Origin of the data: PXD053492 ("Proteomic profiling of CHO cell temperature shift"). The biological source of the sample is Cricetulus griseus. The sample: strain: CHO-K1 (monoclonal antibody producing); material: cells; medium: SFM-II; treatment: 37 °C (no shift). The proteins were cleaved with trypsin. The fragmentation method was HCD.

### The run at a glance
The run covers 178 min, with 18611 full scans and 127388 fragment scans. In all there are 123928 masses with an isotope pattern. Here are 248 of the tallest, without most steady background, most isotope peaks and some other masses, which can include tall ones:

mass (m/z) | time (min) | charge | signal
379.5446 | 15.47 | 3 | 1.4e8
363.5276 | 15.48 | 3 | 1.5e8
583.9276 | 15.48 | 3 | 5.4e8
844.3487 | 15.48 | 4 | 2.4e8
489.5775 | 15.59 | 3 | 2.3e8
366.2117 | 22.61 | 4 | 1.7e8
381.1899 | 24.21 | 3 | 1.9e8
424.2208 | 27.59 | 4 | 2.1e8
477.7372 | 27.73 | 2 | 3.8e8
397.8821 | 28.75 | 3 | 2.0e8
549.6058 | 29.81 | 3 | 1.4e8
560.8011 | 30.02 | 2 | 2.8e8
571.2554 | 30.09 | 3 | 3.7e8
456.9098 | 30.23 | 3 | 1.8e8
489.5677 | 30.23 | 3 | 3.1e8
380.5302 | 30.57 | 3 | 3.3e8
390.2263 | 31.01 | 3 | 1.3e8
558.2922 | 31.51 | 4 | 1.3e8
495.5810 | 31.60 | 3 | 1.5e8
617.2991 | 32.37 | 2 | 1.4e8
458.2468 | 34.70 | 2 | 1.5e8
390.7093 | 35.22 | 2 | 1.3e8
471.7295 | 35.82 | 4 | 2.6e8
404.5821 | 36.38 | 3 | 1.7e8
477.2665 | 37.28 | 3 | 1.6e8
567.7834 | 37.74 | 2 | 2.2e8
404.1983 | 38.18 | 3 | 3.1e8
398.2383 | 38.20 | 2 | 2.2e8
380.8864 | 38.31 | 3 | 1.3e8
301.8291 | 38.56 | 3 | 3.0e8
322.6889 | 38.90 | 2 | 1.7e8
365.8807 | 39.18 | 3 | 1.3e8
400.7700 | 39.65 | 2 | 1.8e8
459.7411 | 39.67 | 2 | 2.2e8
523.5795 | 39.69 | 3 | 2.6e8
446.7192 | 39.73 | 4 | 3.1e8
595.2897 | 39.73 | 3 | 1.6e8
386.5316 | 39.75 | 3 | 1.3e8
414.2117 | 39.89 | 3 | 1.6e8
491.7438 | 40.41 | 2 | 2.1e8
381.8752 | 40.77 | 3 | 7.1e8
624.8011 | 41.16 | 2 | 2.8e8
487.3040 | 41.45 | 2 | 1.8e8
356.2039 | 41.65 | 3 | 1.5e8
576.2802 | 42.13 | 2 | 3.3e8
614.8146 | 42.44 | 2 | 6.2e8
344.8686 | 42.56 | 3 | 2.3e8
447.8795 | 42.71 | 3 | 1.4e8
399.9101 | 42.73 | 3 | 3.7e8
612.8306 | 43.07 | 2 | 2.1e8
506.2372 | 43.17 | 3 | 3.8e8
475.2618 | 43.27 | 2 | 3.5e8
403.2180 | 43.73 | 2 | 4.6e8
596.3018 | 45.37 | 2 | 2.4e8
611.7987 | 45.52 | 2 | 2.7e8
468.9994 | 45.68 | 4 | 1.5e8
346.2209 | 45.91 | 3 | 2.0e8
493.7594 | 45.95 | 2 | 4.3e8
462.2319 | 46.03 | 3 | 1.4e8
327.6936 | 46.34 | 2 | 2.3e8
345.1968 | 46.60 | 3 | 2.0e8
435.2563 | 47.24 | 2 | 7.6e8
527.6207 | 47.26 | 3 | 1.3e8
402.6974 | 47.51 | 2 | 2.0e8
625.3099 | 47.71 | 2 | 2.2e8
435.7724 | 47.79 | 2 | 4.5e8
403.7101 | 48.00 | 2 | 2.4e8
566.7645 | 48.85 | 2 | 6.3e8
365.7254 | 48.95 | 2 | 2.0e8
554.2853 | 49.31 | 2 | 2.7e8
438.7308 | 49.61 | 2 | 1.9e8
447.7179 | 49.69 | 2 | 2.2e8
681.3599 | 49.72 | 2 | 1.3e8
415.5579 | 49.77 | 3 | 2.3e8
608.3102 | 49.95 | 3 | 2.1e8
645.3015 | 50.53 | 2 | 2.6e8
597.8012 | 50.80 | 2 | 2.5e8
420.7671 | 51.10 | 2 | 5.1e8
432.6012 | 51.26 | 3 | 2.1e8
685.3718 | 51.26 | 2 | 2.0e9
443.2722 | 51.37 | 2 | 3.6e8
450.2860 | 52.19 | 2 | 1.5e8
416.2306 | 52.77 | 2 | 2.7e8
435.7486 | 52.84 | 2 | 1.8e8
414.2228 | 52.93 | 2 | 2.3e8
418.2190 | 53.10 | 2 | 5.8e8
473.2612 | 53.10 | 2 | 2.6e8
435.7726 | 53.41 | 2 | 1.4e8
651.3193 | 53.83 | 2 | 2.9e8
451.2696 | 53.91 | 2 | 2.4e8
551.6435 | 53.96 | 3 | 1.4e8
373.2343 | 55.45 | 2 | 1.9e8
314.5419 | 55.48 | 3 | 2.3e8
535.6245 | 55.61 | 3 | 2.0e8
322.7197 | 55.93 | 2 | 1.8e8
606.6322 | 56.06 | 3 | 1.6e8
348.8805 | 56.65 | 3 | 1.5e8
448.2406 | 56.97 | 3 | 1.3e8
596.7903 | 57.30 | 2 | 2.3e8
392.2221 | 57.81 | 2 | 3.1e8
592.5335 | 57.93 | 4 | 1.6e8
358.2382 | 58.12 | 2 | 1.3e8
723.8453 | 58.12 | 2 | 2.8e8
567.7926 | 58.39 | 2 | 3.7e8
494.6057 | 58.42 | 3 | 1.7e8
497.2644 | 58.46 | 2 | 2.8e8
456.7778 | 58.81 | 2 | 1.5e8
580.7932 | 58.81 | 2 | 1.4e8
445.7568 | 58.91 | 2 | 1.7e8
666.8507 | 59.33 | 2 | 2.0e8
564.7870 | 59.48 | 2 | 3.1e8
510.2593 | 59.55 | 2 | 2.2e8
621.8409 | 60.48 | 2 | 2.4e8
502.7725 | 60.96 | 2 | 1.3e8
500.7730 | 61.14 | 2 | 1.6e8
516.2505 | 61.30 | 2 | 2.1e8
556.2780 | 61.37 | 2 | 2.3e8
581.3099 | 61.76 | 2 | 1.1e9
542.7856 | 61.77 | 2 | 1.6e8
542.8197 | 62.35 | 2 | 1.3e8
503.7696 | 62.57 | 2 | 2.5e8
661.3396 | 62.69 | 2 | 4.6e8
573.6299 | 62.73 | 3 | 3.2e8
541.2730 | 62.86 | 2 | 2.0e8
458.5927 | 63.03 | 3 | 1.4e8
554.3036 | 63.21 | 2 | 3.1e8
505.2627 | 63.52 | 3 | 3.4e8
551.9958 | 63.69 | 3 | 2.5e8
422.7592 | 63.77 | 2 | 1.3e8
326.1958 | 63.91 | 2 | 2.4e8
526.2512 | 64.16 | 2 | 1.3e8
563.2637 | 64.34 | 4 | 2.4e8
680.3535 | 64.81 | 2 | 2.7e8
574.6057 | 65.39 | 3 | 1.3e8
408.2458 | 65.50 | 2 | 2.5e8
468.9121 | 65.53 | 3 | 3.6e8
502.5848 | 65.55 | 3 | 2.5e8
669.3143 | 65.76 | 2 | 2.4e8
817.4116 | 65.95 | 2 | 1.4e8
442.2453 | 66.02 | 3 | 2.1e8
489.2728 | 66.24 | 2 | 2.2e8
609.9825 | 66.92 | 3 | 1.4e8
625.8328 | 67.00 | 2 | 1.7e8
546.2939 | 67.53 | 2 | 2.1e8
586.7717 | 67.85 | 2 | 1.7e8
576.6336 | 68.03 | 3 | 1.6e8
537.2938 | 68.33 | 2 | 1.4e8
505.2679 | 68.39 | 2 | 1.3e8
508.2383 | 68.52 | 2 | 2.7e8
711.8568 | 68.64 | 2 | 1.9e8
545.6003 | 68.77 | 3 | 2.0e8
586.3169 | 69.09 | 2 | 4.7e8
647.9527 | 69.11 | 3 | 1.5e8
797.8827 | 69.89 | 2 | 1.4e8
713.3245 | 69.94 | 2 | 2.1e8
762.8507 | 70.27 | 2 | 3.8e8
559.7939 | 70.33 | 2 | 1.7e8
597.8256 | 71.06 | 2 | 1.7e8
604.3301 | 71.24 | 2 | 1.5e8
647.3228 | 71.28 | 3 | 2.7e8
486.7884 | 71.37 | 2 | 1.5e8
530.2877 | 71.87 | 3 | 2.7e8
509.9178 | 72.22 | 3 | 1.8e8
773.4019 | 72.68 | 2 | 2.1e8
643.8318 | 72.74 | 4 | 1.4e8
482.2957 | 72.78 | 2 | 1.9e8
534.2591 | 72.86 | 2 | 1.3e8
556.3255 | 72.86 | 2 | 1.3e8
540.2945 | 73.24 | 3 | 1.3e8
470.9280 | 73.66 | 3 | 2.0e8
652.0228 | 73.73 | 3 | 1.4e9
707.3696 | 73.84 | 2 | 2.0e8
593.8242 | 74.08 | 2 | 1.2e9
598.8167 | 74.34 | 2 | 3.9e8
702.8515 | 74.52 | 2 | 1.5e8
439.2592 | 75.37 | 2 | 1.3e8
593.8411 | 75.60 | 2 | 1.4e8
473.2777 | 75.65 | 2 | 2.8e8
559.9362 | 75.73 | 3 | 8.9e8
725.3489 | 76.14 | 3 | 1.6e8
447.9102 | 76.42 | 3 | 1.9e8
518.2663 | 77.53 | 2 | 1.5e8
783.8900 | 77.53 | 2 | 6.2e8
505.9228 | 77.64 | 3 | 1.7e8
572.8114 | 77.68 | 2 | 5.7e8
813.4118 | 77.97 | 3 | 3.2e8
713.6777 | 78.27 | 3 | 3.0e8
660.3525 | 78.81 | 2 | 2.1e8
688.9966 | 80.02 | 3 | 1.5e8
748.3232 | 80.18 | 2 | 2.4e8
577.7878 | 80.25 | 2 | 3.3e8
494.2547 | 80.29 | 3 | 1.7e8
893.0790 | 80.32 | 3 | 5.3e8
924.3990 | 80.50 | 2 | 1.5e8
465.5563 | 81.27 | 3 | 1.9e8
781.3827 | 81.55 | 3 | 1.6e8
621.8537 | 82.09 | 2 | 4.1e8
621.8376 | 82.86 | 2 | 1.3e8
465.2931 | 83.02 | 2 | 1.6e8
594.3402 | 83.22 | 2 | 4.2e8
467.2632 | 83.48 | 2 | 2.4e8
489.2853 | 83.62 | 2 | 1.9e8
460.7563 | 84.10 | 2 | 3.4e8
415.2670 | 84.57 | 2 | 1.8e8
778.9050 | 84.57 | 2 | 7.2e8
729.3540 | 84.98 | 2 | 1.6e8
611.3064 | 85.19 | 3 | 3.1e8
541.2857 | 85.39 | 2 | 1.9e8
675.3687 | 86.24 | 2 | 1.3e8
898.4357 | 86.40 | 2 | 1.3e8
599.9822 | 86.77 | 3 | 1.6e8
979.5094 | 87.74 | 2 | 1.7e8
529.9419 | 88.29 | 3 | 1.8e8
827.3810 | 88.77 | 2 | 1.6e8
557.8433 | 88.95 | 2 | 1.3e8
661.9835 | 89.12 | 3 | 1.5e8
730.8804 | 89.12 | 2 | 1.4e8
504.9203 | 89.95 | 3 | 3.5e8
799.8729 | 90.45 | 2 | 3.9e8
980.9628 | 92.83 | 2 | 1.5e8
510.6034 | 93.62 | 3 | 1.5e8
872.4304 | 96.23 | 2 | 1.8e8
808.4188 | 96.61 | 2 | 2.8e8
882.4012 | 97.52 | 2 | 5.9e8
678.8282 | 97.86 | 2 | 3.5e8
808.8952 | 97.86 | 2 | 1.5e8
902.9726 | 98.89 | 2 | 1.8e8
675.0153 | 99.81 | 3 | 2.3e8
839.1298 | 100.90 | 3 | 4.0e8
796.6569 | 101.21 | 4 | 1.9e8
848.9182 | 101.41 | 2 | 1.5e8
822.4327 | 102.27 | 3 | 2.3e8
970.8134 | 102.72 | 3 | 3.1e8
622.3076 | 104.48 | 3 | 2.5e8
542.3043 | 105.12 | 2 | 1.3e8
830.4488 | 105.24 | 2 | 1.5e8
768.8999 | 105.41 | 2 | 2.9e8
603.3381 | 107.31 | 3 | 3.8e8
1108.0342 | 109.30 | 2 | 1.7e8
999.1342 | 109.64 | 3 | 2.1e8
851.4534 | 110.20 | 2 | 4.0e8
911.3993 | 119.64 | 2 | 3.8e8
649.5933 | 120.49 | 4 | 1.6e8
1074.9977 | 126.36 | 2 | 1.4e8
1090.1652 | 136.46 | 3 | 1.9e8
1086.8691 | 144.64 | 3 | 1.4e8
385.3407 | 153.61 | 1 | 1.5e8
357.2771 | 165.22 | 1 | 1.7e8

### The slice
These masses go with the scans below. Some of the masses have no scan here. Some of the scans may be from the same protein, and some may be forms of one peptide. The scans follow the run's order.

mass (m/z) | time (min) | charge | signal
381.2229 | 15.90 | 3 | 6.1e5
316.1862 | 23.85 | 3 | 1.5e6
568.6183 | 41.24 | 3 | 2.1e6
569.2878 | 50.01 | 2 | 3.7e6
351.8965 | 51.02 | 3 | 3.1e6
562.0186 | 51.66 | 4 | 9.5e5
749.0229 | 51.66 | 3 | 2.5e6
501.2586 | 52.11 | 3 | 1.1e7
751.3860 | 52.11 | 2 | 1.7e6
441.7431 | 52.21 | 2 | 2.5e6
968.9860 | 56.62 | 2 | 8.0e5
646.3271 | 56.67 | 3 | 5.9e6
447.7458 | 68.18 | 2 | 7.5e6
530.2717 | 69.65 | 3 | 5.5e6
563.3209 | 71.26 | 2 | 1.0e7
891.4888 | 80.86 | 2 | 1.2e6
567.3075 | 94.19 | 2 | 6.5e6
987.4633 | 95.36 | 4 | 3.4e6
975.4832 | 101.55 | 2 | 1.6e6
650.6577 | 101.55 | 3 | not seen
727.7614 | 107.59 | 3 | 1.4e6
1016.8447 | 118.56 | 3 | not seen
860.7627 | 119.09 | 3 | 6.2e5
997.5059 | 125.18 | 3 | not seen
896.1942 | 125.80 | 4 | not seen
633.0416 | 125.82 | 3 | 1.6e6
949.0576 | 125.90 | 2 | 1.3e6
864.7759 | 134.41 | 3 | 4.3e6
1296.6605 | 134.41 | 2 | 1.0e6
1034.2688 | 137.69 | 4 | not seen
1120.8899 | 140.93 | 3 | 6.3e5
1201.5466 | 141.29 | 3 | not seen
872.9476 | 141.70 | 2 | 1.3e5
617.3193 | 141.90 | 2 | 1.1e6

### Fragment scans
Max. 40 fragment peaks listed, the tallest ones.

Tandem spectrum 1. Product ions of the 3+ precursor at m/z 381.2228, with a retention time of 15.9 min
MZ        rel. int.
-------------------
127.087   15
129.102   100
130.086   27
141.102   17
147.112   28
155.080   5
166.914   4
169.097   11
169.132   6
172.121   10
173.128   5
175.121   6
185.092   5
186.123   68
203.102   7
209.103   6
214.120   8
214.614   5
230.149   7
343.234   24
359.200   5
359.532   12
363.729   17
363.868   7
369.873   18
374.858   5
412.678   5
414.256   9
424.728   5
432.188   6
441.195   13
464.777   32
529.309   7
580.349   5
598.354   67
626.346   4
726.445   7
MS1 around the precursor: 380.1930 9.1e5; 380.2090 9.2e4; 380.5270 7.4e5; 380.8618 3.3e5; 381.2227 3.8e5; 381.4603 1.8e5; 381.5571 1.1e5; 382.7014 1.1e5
First choice: NVTTKPSAPVK
Estimated probability: 99%
Identified fragments: y1-H2O 129.102, y1-NH3 130.086, internal-AP-CO 141.102, y1 147.112, internal-AP 169.097, y3²⁺ 172.121, internal-PS 185.092, a2 186.123, internal-TT 203.102, b2 214.120, internal-TK 230.149, y3 343.234, y7²⁺ 363.729, y8²⁺ 414.256, y9²⁺ 464.777, y6-H2O 580.349, y6 598.354, y7 726.445

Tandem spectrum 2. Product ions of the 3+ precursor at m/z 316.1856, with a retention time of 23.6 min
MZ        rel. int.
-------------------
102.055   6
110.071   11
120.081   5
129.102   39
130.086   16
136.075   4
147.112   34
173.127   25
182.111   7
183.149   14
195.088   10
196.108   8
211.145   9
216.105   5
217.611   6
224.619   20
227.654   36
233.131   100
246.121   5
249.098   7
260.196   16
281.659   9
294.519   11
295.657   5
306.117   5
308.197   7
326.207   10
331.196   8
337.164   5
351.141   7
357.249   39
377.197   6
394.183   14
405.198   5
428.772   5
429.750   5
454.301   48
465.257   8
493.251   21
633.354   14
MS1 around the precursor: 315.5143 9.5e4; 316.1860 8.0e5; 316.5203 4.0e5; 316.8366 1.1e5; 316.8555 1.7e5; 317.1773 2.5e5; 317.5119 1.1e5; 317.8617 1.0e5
First choice: AQHGVPPLK
Estimated probability: 99%
Identified fragments: imm H 110.071, y1-H2O 129.102, y1-NH3 130.086, y1 147.112, internal-PL-CO 183.149, internal-HG 195.088, internal-PL 211.145, y4²⁺ 227.654, y2 260.196, b6²⁺ 295.657, internal-PPL 308.197, b3 337.164, y3 357.249, b4 394.183, y8-NH3²⁺ 429.750, y4 454.301, a5 465.257, b5 493.251

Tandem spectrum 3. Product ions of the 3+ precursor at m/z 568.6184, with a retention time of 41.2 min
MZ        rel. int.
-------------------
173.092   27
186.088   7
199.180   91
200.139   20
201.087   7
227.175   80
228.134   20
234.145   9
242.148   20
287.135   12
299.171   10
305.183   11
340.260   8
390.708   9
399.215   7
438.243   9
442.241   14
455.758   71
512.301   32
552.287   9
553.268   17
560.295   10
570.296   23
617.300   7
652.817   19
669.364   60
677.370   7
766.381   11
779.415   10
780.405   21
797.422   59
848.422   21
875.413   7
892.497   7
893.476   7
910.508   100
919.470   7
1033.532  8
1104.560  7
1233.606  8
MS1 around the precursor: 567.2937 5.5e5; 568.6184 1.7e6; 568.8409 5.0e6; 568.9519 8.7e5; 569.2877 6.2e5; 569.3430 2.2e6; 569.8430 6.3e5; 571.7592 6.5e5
First choice: TANLAEANASEEDKIK
Estimated probability: 90%
Identified fragments: b2 173.092, b3 287.135, y11²⁺ 617.300, y12²⁺ 652.817, y14²⁺ 766.381, y7 848.422, y8 919.470, y9 1033.532, y10 1104.560, y11 1233.606

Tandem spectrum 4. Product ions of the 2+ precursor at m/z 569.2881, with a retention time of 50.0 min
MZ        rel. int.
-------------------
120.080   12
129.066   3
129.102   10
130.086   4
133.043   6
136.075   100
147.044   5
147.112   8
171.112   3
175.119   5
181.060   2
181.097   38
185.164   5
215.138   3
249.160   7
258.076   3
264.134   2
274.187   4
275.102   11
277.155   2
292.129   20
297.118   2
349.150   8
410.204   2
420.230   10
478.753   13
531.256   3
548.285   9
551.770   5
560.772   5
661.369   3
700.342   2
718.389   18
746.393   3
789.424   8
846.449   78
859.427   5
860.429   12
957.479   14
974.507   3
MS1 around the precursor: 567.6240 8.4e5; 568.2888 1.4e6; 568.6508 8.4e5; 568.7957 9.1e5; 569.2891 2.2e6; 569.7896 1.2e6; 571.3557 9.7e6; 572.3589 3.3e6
First choice: YQGAGLQC[+57.0215]LK
Estimated probability: 99%
Identified fragments: internal-GA 129.066, y1-H2O 129.102, y1-NH3 130.086, imm C(cam) 133.043, imm Y 136.075, y1 147.112, internal-GL 171.112, a2 264.134, b2-NH3 275.102, b2 292.129, b3 349.150, y3 420.230, y4-NH3 531.256, y4 548.285, p-NH3²⁺ 560.772, y5 661.369, b7-H2O 700.342, y6 718.389, y7 789.424, y8 846.449, y9-NH3 957.479, y9 974.507

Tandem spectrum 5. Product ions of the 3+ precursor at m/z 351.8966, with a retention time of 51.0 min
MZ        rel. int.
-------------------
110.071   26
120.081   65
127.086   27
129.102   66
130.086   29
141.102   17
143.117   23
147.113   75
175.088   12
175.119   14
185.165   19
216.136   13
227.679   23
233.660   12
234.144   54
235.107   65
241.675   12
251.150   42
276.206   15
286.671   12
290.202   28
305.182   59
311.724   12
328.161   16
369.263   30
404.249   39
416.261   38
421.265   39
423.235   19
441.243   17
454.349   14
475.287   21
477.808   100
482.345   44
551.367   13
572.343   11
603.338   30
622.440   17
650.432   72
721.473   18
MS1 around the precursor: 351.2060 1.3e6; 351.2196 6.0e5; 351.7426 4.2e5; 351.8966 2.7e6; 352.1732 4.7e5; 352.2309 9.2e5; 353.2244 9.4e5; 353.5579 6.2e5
First choice: VLRLPAVASK
Estimated probability: 99%
Identified fragments: y1-H2O 129.102, y1-NH3 130.086, y1 147.113, a2 185.165, y2-H2O 216.136, y2 234.144, b4²⁺ 241.675, y6²⁺ 286.671, b5²⁺ 290.202, y3 305.182, b3 369.263, y4 404.249, y8²⁺ 421.265, a4 454.349, y5 475.287, y9²⁺ 477.808, b4 482.345, y6 572.343, a6 622.440, b6 650.432

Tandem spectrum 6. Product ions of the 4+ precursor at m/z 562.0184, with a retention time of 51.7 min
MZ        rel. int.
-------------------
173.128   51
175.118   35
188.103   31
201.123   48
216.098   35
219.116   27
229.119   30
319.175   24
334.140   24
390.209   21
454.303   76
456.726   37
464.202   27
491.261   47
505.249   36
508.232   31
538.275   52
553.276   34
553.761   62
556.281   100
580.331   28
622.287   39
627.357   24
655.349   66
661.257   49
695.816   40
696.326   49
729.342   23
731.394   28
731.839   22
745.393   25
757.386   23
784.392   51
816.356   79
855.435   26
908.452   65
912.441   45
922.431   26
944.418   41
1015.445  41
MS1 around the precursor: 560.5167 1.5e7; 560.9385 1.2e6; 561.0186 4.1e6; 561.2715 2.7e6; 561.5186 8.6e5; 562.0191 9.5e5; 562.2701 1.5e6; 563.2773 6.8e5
First choice: RNPSTVEAFDLAQSNSEHSR
Estimated probability: 99%
Identified fragments: internal-TV-CO 173.128, y1 175.118, internal-QS-CO 188.103, internal-TV 201.123, internal-QS 216.098, b4-H2O²⁺ 219.116, internal-VE 229.119, b6-H2O²⁺ 319.175, internal-AFD 334.140, y8-NH3²⁺ 464.202, y9²⁺ 508.232, b5-H2O 538.275, b5 556.281, y11²⁺ 622.287, a6 627.357, b6 655.349, y12²⁺ 695.816, y6 729.342, b7 784.392, y7 816.356, b8 855.435, y8 944.418, y9 1015.445

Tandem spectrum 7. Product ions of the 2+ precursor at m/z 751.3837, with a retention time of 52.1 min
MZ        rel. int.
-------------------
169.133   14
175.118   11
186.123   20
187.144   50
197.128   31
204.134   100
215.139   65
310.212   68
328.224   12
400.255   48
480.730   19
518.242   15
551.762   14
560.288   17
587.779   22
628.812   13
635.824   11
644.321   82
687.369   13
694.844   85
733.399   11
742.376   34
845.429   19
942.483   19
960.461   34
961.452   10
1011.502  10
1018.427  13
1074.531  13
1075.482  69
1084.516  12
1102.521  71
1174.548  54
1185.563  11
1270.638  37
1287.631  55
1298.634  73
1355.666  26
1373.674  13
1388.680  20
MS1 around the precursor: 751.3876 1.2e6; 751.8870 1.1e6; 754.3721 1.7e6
First choice: ITLVDDREC[+57.0215]PVGK
Estimated probability: 99%
Identified fragments: y2-H2O 186.123, a2 187.144, b2-H2O 197.128, y2 204.134, b2 215.139, b3-H2O 310.212, b3 328.224, y4 400.255, y8²⁺ 480.730, b9²⁺ 551.762, y5 560.288, y10²⁺ 587.779, y11²⁺ 644.321, y12²⁺ 694.844, p-H2O²⁺ 742.376, y7 845.429, b8 942.483, y8 960.461, y9 1075.482, b9-H2O 1084.516, b9 1102.521, y10 1174.548, a11 1270.638, y11 1287.631, b11 1298.634, b12 1355.666, y12 1388.680

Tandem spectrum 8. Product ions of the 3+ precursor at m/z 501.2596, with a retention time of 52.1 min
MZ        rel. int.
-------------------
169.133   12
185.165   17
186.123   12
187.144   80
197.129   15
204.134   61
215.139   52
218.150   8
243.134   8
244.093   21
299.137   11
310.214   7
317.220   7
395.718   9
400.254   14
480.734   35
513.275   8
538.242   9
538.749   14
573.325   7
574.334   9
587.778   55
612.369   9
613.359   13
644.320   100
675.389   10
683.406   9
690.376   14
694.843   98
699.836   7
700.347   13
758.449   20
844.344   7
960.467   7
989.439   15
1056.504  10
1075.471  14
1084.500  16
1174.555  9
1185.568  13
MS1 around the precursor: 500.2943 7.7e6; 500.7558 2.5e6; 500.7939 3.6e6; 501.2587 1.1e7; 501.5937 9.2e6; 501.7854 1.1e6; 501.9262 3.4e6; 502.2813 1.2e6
The same neutral mass as scan 7, at another charge and at about the same time. Shared peaks include that scan's y2, y4, y8²⁺, y9, y10, y10²⁺, y11²⁺ and y12²⁺.
First choice: ITLVDDREC[+57.0215]PVGK
Estimated probability: 99%
Identified fragments: y2-H2O 186.123, a2 187.144, b2-H2O 197.129, y2 204.134, b2 215.139, b3-H2O 310.214, y4 400.254, y8²⁺ 480.734, y9²⁺ 538.242, y10²⁺ 587.778, y11²⁺ 644.320, y12²⁺ 694.843, y9 1075.471, b9-H2O 1084.500, y10 1174.555
Probably co-isolated: KAEIGIAMGSGTAVAK, 3+, precursor 501.94. Ions: y2 218.150, y3 317.220, b6 612.369, b7 683.406, y8 690.376

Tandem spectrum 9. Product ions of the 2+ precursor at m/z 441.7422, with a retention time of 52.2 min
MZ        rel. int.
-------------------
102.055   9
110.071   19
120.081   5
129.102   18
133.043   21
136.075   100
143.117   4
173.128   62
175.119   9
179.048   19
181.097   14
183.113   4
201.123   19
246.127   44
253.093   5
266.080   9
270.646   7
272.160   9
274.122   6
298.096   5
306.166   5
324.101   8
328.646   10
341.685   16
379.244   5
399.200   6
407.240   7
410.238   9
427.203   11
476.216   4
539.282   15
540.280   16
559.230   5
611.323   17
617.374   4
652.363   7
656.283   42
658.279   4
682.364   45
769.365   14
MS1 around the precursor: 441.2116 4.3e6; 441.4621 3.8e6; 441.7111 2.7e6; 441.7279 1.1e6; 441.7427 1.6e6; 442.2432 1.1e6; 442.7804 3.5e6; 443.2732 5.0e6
First choice: SLAALHDR
Estimated probability: 98%
Identified fragments: imm H 110.071, a2 173.128, y1 175.119, b2-H2O 183.113, b2 201.123, y4²⁺ 270.646, b3 272.160, y5²⁺ 306.166, y6²⁺ 341.685, y3 427.203, y4 540.280, y5 611.323, y6 682.364

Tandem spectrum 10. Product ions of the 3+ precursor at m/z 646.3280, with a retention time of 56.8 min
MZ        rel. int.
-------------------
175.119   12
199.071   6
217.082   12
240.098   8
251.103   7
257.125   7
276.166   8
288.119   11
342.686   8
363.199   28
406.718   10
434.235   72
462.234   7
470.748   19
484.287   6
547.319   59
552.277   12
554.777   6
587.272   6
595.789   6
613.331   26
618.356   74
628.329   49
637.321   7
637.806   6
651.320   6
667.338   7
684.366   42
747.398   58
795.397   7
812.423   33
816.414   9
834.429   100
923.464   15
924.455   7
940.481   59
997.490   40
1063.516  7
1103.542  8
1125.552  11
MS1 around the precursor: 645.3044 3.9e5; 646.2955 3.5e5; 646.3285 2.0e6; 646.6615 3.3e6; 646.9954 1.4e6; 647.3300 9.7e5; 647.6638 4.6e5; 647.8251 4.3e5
First choice: KLNQEAQQYSEALASTR
Estimated probability: 99%
Identified fragments: y1 175.119, internal-SE-H2O 199.071, internal-SE 217.082, internal-YS 251.103, internal-QQ 257.125, y2 276.166, internal-SEA 288.119, b6²⁺ 342.686, y3 363.199, b7²⁺ 406.718, y4 434.235, b8-NH3²⁺ 462.234, b8²⁺ 470.748, b4 484.287, y5 547.319, b9²⁺ 552.277, b10-NH3²⁺ 587.272, b10²⁺ 595.789, b5 613.331, y6 618.356, b6-NH3 667.338, b6 684.366, y7 747.398, b7-NH3 795.397, b7 812.423, y8-H2O 816.414, y8 834.429, b8-NH3 923.464, b8 940.481, y9 997.490, b9 1103.542, y10 1125.552

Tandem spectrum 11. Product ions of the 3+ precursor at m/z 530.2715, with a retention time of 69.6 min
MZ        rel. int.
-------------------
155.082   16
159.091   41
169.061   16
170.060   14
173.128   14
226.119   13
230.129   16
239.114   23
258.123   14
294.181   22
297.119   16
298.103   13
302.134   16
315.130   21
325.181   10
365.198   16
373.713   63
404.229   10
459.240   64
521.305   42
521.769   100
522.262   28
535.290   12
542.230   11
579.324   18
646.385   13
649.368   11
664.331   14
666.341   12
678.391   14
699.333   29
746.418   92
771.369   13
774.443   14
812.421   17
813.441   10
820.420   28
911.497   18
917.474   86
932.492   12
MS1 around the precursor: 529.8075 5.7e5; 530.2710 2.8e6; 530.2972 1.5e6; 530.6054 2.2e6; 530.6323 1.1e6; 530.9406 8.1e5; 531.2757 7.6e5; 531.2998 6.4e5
First choice: WAAETLPGVEEMKK
Estimated probability: 90%
Identified fragments: imm W 159.091, a2 230.129, b2 258.123, internal-AET 302.134, y8²⁺ 459.240, y4 535.290, y5 664.331, y12²⁺ 666.341, y7 820.420, y8 917.474

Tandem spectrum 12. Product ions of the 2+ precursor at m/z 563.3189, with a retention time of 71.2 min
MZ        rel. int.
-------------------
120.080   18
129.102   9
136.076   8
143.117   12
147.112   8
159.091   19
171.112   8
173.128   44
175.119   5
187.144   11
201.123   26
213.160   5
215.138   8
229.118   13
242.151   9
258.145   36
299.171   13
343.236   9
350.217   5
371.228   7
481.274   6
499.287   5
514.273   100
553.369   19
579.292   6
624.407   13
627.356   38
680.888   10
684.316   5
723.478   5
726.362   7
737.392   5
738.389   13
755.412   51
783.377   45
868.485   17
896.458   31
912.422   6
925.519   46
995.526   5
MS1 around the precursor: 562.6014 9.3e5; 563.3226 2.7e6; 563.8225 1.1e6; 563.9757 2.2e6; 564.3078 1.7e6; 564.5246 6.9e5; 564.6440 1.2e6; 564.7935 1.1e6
First choice: SLGLQLPGGQR
Estimated probability: 99%
Identified fragments: internal-LG-CO 143.117, internal-LG 171.112, a2 173.128, y1 175.119, b2 201.123, internal-LQ 242.151, b3 258.145, internal-GLQ 299.171, b4 371.228, b5-H2O 481.274, b5 499.287, y5 514.273, y6 627.356, y7-NH3 738.389, y7 755.412, y9 925.519

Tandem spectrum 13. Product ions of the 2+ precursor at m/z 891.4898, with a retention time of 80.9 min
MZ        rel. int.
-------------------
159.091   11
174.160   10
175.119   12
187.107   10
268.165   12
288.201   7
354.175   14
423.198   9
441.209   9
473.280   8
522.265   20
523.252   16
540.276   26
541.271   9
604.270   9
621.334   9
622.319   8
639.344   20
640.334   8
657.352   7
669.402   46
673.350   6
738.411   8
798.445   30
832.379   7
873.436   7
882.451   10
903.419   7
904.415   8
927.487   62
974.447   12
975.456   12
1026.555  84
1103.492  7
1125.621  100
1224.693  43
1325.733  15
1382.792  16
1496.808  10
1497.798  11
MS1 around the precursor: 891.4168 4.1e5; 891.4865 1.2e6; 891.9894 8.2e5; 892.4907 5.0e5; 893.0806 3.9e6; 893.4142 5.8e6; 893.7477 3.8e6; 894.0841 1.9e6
First choice: VSVNGTVVVEEPVGQLR
Estimated probability: 99%
Identified fragments: y1 175.119, b2 187.107, b3-H2O 268.165, y2 288.201, y4 473.280, b6-H2O 540.276, b7-H2O 639.344, b7-NH3 640.334, b7 657.352, y6 669.402, b8-H2O 738.411, y7 798.445, y8 927.487, y9 1026.555, y10 1125.621, y11 1224.693, y12 1325.733, y14 1496.808

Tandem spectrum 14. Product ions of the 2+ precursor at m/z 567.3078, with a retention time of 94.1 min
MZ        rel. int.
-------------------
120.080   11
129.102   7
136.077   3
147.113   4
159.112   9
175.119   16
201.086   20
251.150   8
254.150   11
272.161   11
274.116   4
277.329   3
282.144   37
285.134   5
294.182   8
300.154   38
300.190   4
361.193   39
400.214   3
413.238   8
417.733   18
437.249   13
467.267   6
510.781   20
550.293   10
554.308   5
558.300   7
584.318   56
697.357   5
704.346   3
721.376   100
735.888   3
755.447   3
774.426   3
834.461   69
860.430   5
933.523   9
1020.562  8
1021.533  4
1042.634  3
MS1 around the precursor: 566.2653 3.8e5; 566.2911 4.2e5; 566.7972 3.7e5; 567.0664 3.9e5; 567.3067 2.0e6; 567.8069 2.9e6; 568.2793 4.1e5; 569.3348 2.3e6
First choice: [+42.0106]-ASVLHFYVR
Estimated probability: 99%
Identified fragments: imm F 120.080, imm Y 136.077, y1 175.119, b2 201.086, internal-LH 251.150, a3 272.161, b3-H2O 282.144, internal-HF 285.134, b3 300.154, internal-SVL 300.190, y5²⁺ 361.193, b4 413.238, y6²⁺ 417.733, y3 437.249, y7²⁺ 467.267, y8²⁺ 510.781, b5 550.293, p-H2O²⁺ 558.300, y4 584.318, b6 697.357, y5-NH3 704.346, y5 721.376, y6 834.461, b7 860.430, y7 933.523, y8 1020.562

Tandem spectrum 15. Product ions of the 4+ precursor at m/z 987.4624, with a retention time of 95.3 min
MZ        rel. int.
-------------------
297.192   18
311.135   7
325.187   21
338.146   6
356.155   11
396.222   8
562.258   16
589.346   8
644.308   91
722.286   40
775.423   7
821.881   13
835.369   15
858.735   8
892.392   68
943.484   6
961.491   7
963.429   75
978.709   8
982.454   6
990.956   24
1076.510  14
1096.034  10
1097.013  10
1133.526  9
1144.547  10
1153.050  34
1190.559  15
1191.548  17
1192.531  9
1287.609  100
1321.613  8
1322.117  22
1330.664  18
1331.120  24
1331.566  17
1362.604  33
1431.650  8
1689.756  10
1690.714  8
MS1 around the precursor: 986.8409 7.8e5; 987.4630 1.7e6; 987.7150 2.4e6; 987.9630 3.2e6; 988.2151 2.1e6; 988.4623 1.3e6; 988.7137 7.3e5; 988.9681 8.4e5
First choice: GLAPLHWADDDGNPTEKYPLNPNGSPGGIAGIC[+57.0215]SQDGR
Estimated probability: 99%
Identified fragments: internal-PLN 325.187, internal-PNGS 356.155, internal-PGGIA 396.222, y5 562.258, b6 589.346, y13²⁺ 644.308, y6 722.286, b7 775.423, y17²⁺ 821.881, y7 835.369, y8 892.392, b9-H2O 943.484, b9 961.491, y9 963.429, b18-NH3²⁺ 982.454, b18²⁺ 990.956, b10 1076.510, b20²⁺ 1096.034, y11 1133.526, b21-NH3²⁺ 1144.547, b21²⁺ 1153.050, y12 1190.559, b11 1191.548, y13 1287.609, b25-H2O²⁺ 1321.613, b25-NH3²⁺ 1322.117, b13 1362.604, y15 1431.650, b16 1689.756

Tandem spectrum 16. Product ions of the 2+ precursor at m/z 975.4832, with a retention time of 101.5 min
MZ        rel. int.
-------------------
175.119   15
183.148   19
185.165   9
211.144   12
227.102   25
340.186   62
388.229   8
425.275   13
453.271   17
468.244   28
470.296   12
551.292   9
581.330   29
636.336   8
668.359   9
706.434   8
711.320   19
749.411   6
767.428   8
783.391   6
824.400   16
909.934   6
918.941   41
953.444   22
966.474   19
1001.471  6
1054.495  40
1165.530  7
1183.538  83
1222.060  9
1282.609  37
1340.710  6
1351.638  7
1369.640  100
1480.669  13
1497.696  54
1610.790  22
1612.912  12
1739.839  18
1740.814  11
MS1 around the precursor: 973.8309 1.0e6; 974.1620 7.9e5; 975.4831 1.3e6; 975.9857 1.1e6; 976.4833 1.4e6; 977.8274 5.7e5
First choice: LPELQSVETELC[+57.0215]YNVR
Estimated probability: 99%
Identified fragments: y1 175.119, a2 183.148, b2 211.144, internal-PE 227.102, b3 340.186, y3 388.229, a4 425.275, b4 453.271, internal-PELQ 468.244, y4 551.292, b5 581.330, b6 668.359, y5 711.320, b7-H2O 749.411, b7 767.428, y6 824.400, y15-H2O²⁺ 909.934, y15²⁺ 918.941, y7 953.444, p-H2O²⁺ 966.474, y8 1054.495, y9-H2O 1165.530, y9 1183.538, y10 1282.609, y11-H2O 1351.638, y11 1369.640, y12-NH3 1480.669, y12 1497.696, y13 1610.790

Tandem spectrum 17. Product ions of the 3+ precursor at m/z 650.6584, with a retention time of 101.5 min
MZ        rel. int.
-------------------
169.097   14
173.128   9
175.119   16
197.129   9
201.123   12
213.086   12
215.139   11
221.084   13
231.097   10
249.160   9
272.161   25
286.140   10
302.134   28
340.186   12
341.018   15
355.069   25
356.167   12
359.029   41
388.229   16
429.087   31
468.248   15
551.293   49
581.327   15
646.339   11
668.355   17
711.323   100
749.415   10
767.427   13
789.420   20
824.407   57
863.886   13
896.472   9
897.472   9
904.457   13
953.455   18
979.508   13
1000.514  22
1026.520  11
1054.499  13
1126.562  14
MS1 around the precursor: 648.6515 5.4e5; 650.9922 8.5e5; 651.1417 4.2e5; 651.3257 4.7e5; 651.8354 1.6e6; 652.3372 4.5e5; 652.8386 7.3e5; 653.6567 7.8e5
Same neutral mass as scan 16, in a different charge state and at about the same time. The peaks in common include that scan's b7, y1, y3, y4, y5, y6, y7 and y8.
First choice: LPELQSVETELC[+57.0215]YNVR
Estimated probability: 99%
Identified fragments: y1 175.119, internal-ET-H2O 213.086, internal-ET 231.097, b3 340.186, y5²⁺ 356.167, y3 388.229, internal-PELQ 468.248, y4 551.293, b5 581.327, b6 668.355, y5 711.323, b7-H2O 749.415, b7 767.427, y6 824.407, b8 896.472, b8 iso1 897.472, y7 953.455, b9-H2O 979.508, y8 1054.499, b10 1126.562

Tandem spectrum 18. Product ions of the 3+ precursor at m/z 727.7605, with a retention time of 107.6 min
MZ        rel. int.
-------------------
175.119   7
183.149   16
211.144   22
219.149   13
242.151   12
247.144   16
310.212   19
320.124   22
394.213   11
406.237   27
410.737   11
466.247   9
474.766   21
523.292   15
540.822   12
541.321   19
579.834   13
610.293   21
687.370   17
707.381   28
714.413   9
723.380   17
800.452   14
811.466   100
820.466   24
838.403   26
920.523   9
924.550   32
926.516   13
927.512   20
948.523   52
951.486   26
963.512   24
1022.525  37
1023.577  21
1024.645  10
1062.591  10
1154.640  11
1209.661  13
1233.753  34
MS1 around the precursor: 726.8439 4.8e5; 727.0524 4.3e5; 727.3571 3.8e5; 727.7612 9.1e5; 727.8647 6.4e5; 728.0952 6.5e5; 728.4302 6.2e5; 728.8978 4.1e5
First choice: QREPPVLQPLVLPPELSIR
Estimated probability: 99%
Identified fragments: y1 175.119, internal-PL-CO 183.149, internal-PL 211.144, internal-LQ 242.151, internal-PVL 310.212, y7²⁺ 406.237, b7²⁺ 410.737, b8²⁺ 474.766, b9²⁺ 523.292, b10²⁺ 579.834, b6 707.381, y6 714.413, y7 811.466, b7 820.466, y8 924.550, b8 948.523, y11 1233.753

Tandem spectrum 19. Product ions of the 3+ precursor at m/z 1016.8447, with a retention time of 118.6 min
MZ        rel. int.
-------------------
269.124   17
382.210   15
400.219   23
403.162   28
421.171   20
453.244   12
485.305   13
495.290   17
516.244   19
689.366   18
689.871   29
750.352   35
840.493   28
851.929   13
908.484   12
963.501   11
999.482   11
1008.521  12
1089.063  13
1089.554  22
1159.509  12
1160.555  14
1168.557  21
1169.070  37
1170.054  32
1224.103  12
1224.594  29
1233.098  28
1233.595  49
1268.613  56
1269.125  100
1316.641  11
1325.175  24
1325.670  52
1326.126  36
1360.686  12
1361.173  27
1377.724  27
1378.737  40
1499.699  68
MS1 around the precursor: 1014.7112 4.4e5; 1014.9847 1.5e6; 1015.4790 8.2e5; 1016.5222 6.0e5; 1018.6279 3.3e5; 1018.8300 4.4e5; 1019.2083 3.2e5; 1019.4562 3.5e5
First choice: LGGTALAQC[+57.0215]FSQ[+0.9840]LGEHPPDLDLPENLVR
Estimated probability: 30%
Could also be: LGGTALAQC[+57.0215]FSQLGEHPPDLDLPEN[+0.9840]LVR 15%
Same sequence; the site is what is uncertain.
Identified fragments (first sequence): b5-H2O 382.210, b5 400.219, b6-H2O 495.290, y12²⁺ 689.366, y12²⁺ iso1 689.871, y7 840.493, y17-NH3²⁺ 963.501, y19²⁺ 1089.063, y20-NH3²⁺ 1160.555, y20²⁺ 1169.070, y21-H2O²⁺ 1224.103, y21-NH3²⁺ 1224.594, y21²⁺ 1233.098, y21²⁺ iso1 1233.595, y22²⁺ 1268.613, y22²⁺ iso1 1269.125, y23-NH3²⁺ 1316.641, y23²⁺ 1325.175, y23²⁺ iso1 1325.670, y24²⁺ 1360.686, y12 1377.724, y12 iso1 1378.737

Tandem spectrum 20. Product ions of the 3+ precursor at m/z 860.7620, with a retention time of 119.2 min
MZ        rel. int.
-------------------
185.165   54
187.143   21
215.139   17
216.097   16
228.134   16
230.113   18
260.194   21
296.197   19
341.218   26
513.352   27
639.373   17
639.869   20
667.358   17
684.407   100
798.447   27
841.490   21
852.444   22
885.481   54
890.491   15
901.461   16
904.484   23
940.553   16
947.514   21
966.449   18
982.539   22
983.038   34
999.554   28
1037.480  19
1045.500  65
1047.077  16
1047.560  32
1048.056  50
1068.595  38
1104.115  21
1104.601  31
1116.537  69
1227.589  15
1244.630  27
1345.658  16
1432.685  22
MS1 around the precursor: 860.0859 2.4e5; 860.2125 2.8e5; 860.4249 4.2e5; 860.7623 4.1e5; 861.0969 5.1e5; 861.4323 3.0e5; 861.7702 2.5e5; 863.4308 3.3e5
First choice: LVQSLFESIMSTQAC[+57.0215]SNPNNVLK
Estimated probability: 99%
Identified fragments: a2 185.165, internal-QS 216.097, internal-VQ 228.134, internal-TQ 230.113, y2 260.194, b3 341.218, y6 684.407, y7 798.447, y8 885.481, b8 904.484, b9-H2O 999.554, y9 1045.500, y10 1116.537, y11-NH3 1227.589, y11 1244.630, y12 1345.658, y13 1432.685

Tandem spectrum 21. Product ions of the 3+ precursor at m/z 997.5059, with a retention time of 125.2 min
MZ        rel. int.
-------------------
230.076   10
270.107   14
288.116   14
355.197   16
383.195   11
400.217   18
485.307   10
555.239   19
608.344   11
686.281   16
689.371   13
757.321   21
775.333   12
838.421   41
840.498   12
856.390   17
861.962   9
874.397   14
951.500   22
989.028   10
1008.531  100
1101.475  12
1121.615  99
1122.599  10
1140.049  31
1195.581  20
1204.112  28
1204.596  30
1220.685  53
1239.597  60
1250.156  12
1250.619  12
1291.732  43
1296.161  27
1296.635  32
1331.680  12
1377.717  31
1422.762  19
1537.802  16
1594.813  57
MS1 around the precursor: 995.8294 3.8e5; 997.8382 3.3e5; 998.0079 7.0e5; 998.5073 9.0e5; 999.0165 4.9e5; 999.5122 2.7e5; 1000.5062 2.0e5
First choice: LGGTALAQCFSQLGEHPPDLDLPENLVR
Estimated probability: 90%
Identified fragments: y6-H2O²⁺ 355.197, b5 400.217, y12²⁺ 689.371, y7 840.498, y20²⁺ 1140.049, y21-NH3²⁺ 1195.581, y21²⁺ 1204.112, y22²⁺ 1239.597, y23²⁺ 1296.161, y24²⁺ 1331.680, y12 1377.717

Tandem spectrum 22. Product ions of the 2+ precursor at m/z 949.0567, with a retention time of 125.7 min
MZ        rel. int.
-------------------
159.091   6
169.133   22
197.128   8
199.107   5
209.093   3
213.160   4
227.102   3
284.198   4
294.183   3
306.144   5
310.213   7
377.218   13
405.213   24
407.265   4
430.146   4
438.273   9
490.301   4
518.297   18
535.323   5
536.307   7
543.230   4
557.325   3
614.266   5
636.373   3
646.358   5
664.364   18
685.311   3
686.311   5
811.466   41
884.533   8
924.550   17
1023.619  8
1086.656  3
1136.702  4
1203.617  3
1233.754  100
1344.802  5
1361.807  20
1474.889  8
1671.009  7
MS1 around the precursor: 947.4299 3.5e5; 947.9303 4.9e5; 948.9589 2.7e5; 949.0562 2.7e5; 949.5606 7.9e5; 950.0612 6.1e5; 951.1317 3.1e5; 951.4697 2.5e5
Relative to scan 18, this peptide measures about 284.16 Da lighter. The peaks in common include that scan's y7, y8 and y11. Moved by the same mass: scan 18's b7 to 536.307 (b5 here), b8 to 664.364 (b6 here).
First choice: EPPVLQPLVLPPELSIR
Estimated probability: 99%
Identified fragments: internal-PV-CO 169.133, internal-PV 197.128, a2 199.107, b2-H2O 209.093, internal-VL 213.160, b2 227.102, internal-PPV 294.183, b3-H2O 306.144, internal-PVL 310.213, b4-H2O 405.213, internal-PPVL 407.265, internal-PVLQ 438.273, b5-H2O 518.297, internal-PPVLQ 535.323, b5 536.307, a6 636.373, b6-H2O 646.358, b6 664.364, y7 811.466, y16²⁺ 884.533, y8 924.550, y9 1023.619, b10 1086.656, y10 1136.702, y11 1233.754, y12 1361.807, y13 1474.889, y15 1671.009

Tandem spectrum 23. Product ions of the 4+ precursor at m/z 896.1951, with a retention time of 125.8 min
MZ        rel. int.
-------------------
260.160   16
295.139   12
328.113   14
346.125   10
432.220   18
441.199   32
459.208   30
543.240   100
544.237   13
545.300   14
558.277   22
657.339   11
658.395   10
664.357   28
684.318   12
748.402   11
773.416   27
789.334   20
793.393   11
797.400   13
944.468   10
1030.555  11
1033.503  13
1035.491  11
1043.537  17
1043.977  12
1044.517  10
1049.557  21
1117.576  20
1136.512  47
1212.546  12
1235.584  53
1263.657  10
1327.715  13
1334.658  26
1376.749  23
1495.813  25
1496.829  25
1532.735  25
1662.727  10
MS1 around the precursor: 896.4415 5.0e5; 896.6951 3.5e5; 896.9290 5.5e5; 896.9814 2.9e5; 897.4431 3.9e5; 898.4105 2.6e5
First choice: MTEQHYPDPIQSFSPQSIPAPLSGSIDILAEGR
Estimated probability: 90%
Identified fragments: y4 432.220, y5 545.300, y6 658.395, y13²⁺ 664.357, y15²⁺ 748.402, y7 773.416, y10 1030.555, b18²⁺ 1043.977, y11 1117.576, b10 1212.546, y13 1327.715, y15 1495.813, y15 iso1 1496.829

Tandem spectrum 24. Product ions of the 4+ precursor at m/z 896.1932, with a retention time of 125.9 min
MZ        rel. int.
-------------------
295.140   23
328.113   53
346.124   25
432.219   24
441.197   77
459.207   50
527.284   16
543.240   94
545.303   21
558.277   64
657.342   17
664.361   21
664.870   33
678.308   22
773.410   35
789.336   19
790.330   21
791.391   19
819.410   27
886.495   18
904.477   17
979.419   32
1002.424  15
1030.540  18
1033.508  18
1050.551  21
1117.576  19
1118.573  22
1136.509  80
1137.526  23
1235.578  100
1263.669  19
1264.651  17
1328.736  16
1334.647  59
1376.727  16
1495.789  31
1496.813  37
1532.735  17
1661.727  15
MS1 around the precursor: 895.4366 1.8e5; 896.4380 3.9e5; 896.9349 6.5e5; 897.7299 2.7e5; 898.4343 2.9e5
The same precursor as scan 23 and at about the same time. The peaks in common include that scan's y4, y5, y7, y10, y11, y13²⁺ and y15.
First choice: MTEQHYPDPIQSFSPQSIPAPLSGSIDILAEGR
Estimated probability: 90%
Identified fragments: y4 432.219, y5-H2O 527.284, y5 545.303, y13²⁺ 664.361, y7 773.410, y8 886.495, y10 1030.540, y11 1117.576, y11 iso1 1118.573, y15 1495.789, b14 1661.727

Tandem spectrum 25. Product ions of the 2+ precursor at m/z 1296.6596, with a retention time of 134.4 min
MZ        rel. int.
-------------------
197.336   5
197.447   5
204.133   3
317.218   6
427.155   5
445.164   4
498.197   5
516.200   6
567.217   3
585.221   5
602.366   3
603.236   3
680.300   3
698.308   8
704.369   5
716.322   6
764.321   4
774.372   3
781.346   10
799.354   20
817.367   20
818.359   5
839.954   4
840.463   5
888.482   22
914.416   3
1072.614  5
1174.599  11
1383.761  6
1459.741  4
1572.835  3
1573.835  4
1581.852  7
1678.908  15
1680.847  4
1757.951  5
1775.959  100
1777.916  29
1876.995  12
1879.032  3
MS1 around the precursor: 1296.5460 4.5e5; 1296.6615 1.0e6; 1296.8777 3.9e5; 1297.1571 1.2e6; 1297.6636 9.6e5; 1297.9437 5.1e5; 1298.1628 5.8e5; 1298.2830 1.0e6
First choice: SGQGDASLTPPPTPVDLELDWVLGK
Estimated probability: 99%
Identified fragments: y2 204.133, y3 317.218, b5-H2O 427.155, b5 445.164, b6-H2O 498.197, b6 516.200, b7-H2O 585.221, y5 602.366, b7 603.236, b8-H2O 698.308, b8 716.322, b9-H2O 799.354, b9 817.367, y15²⁺ 839.954, y15²⁺ iso1 840.463, y16²⁺ 888.482, b10 914.416, y9 1072.614, y12 1383.761, y14 1581.852, y15 1678.908, y16-H2O 1757.951, y16 1775.959, y17 1876.995

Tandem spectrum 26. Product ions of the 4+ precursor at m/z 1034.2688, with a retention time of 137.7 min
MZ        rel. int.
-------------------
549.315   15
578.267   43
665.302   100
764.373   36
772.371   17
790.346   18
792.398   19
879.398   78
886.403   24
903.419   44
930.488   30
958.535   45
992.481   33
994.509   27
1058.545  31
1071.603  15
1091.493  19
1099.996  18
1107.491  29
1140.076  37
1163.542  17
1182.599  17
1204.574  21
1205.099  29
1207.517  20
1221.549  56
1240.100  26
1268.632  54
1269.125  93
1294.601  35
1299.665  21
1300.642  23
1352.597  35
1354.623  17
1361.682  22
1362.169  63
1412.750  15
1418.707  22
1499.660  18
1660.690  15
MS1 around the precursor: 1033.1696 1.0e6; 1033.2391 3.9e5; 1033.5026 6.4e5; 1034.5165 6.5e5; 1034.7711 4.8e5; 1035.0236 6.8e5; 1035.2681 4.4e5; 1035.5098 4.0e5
First choice: FQLGDPTLNALEIWGAEYQESNALLLRPSDQDFLNR
Estimated probability: 90%
Identified fragments: y4 549.315, y6 792.398, y17²⁺ 994.509, y18²⁺ 1058.545, y9 1091.493, y19²⁺ 1140.076, y20²⁺ 1204.574, y21²⁺ 1240.100, y22²⁺ 1268.632, y22²⁺ iso1 1269.125, b12 1299.665, y23²⁺ 1361.682, b13 1412.750
Probably co-isolated: LMSANASDLPLSIEC[+57.0215]FMNDIDVSGTMNR, 3+, precursor 1034.47. Ions: y6 665.302, y7 764.373, b8 790.346, y8 879.398, y9 992.481, y11 1221.549, y12 1352.597, y13 1499.660

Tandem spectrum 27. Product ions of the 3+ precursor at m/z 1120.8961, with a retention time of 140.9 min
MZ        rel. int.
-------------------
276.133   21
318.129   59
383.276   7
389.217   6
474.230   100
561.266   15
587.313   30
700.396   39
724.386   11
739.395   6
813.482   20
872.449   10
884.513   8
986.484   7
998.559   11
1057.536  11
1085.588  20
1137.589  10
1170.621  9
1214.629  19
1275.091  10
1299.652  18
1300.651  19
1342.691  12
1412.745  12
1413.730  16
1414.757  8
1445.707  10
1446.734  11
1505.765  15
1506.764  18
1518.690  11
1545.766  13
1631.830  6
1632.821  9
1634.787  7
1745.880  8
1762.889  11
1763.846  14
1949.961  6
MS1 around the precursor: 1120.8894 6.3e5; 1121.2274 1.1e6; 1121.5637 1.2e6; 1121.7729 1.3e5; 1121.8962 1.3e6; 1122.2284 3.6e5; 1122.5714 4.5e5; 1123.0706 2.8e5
First choice: FQLGDPTLNALEIWGAEYQESNALLLRPSD
Estimated probability: 99%
Identified fragments: b2 276.133, y3 318.129, internal-LLR 383.276, b3 389.217, y4 474.230, b5 561.266, y5 587.313, y6 700.396, y7 813.482, b8 872.449, y8 884.513, b9 986.484, y9 998.559, b10 1057.536, y10 1085.588, b11 1170.621, y11 1214.629, b12 1299.652, b12 iso1 1300.651, y12 1342.691, b13 1412.745, y13 1505.765, y13 iso1 1506.764, y14 1634.787

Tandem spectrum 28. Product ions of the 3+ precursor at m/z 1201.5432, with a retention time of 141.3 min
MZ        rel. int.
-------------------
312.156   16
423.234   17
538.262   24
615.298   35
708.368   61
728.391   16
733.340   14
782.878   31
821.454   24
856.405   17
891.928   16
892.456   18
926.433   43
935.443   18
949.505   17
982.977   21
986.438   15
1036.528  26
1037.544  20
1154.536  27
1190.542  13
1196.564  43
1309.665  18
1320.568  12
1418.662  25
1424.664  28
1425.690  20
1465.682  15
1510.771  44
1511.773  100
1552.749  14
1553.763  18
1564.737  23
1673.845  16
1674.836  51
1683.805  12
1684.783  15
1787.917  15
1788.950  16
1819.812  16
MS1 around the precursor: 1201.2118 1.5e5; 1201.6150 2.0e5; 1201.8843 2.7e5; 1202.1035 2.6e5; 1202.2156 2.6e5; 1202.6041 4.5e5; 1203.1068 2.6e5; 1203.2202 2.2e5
First choice: EMADAFHLAGFEVWDVTMQDLC[+57.0215]SGAIGLDTFR
Estimated probability: 90%
Identified fragments: y3 423.234, y4 538.262, y6 708.368, y7 821.454, y9 949.505, b9 986.438, y10 1036.528, b11 1190.542, y11 1196.564, y12 1309.665, b13 1418.662, y13 1424.664, y14 1552.749, y14 iso1 1553.763, y15 1683.805

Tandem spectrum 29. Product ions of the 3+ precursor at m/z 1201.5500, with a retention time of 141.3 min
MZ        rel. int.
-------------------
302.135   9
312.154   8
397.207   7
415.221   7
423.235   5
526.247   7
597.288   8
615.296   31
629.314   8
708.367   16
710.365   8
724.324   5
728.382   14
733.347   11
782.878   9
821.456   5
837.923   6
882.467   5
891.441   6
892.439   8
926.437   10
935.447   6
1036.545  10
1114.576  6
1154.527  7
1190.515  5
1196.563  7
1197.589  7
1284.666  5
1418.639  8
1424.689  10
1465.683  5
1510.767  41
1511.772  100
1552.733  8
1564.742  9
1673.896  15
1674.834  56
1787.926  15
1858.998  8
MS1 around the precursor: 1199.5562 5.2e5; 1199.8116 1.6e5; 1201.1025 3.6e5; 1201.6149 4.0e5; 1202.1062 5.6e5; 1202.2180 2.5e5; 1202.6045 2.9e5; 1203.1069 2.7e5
Same precursor as scan 28 and at about the same time. The peaks in common include that scan's b13, y3, y6, y7, y10, y11, y13 and y14.
First choice: EMADAFHLAGFEVWDVTMQDLC[+57.0215]SGAIGLDTFR
Estimated probability: 90%
Identified fragments: y3 423.235, y6 708.367, y7 821.456, y10 1036.545, b11 1190.515, y11 1196.563, b13 1418.639, y13 1424.689, y14 1552.733

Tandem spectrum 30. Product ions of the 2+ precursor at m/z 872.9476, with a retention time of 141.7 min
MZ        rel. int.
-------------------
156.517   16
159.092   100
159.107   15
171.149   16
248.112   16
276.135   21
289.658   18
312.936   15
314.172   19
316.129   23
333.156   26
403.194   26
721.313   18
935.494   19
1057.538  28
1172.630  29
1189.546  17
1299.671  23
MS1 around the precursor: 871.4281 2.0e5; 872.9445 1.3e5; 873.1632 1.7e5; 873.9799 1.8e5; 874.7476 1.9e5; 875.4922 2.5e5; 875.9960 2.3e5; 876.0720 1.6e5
Relative to scan 27, the neutral mass is about 1615.79 Da lighter. The peaks in common include that scan's b2, b10 and b12.
First choice: FQLGDPTLNALEIWGA
Estimated probability: 85%
Identified fragments: imm W 159.092, b2 276.135, internal-ALE 314.172, y3 333.156, b10 1057.538, b12 1299.671

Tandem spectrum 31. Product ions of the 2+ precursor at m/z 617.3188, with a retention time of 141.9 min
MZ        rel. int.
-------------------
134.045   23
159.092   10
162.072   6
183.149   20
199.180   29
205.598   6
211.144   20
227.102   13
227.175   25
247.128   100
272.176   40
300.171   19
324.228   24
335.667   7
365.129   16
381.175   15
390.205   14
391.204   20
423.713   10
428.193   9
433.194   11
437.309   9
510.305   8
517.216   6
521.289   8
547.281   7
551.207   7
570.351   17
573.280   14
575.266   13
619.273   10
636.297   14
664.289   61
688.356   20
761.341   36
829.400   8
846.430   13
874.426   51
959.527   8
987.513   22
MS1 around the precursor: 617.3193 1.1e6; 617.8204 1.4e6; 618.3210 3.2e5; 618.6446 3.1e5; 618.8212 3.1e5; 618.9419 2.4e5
First choice: WLFGC[+57.0215]PLLLD
Estimated probability: 99%
Identified fragments: y1 134.045, imm W 159.092, internal-PL-CO 183.149, internal-LL-CO 199.180, internal-PL 211.144, internal-LL 227.175, y2 247.128, a2 272.176, b2 300.171, internal-PLL 324.228, internal-FGC[+57.0215] 365.129, internal-GC[+57.0215]PL 428.193, internal-PLLL 437.309, y5 570.351, a5 636.297, b5 664.289, b6 761.341, a7 846.430, b7 874.426, b8 987.513

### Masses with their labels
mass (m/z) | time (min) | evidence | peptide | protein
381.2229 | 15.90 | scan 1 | NVTTKPSAPVK | Rbbp6
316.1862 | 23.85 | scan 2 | AQHGVPPLK | Golgi-associated plant pathogenesis-related protein 1 (A0A061IBY9)
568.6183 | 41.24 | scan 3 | TANLAEANASEEDKIK | Rbbp6
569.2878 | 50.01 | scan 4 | YQGAGLQC[+57.0215]LK | Pfas
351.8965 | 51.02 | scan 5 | VLRLPAVASK | Pfas
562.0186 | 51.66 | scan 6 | RNPSTVEAFDLAQSNSEHSR | Pfas
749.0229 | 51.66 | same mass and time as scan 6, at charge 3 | RNPSTVEAFDLAQSNSEHSR | Pfas
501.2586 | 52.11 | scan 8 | ITLVDDREC[+57.0215]PVGK | Pfas
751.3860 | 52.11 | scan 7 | ITLVDDREC[+57.0215]PVGK | Pfas
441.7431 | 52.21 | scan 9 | SLAALHDR | Pfas
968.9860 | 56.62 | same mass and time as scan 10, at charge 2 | KLNQEAQQYSEALASTR | Golgi-associated plant pathogenesis-related protein 1 (A0A061IBY9)
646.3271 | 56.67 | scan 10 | KLNQEAQQYSEALASTR | Golgi-associated plant pathogenesis-related protein 1 (A0A061IBY9)
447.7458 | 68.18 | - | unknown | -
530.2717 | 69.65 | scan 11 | WAAETLPGVEEMKK | Pfas
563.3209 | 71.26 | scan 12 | SLGLQLPGGQR | Pfas
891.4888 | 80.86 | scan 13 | VSVNGTVVVEEPVGQLR | Pfas
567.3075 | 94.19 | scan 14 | [+42.0106]-ASVLHFYVR | Pfas
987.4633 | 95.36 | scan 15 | GLAPLHWADDDGNPTEKYPLNPNGSPGGIAGIC[+57.0215]SQDGR | Pfas
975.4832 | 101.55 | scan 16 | LPELQSVETELC[+57.0215]YNVR | Pfas
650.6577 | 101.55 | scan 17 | LPELQSVETELC[+57.0215]YNVR | Pfas
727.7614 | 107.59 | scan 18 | QREPPVLQPLVLPPELSIR | Pfas
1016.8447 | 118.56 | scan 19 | LGGTALAQC[+57.0215]FSQ[+0.9840]LGEHPPDLDLPENLVR (only a guess) | Pfas, if the peptide is right
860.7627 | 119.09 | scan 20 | LVQSLFESIMSTQAC[+57.0215]SNPNNVLK | Pfas
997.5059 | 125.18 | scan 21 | LGGTALAQCFSQLGEHPPDLDLPENLVR | Pfas
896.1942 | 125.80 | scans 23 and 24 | MTEQHYPDPIQSFSPQSIPAPLSGSIDILAEGR | Pfas
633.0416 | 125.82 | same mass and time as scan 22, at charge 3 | EPPVLQPLVLPPELSIR | Pfas
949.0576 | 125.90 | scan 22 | EPPVLQPLVLPPELSIR | Pfas
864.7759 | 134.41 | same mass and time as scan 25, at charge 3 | SGQGDASLTPPPTPVDLELDWVLGK | Pfas
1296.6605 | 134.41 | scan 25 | SGQGDASLTPPPTPVDLELDWVLGK | Pfas
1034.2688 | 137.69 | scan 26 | FQLGDPTLNALEIWGAEYQESNALLLRPSDQDFLNR | Pfas
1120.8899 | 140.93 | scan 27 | FQLGDPTLNALEIWGAEYQESNALLLRPSD | Pfas
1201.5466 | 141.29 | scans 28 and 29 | EMADAFHLAGFEVWDVTMQDLC[+57.0215]SGAIGLDTFR | Pfas
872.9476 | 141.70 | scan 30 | FQLGDPTLNALEIWGA | Pfas
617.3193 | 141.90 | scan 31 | WLFGC[+57.0215]PLLLD | Pfas

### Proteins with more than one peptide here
- Scans 1 and 3: 2 peptides of E3 ubiquitin-protein ligase RBBP6 (Rbbp6, A0A9J7FVJ3). These scans cover residues 117-132 and 1351-1361 of its 1790 residues.
- Scans 2 and 10: 2 peptides of Golgi-associated plant pathogenesis-related protein 1 (H671_2g7362, A0A061IBY9). These scans cover residues 49-57 and 61-77 of its 181 residues.
- Scans 4, 5, 6, 7, 8, 9, 11, 12, 13, 14, 15, 16, 17, 18, 20, 21, 22, 23, 24, 25, 26, 27, 28, 29, 30 and 31: 22 peptides of Phosphoribosylformylglycinamidine synthase (Pfas, A0A8C2QDY9). These scans cover residues 2-10, 30-59, 62-71, 141-181, 212-231, 246-268, 407-417, 542-577, 598-635, 644-662, 668-677, 863-890, 968-977, 992-1008, 1078-1109 and 1253-1290 of its 1338 residues. Scan 19 may belong here too.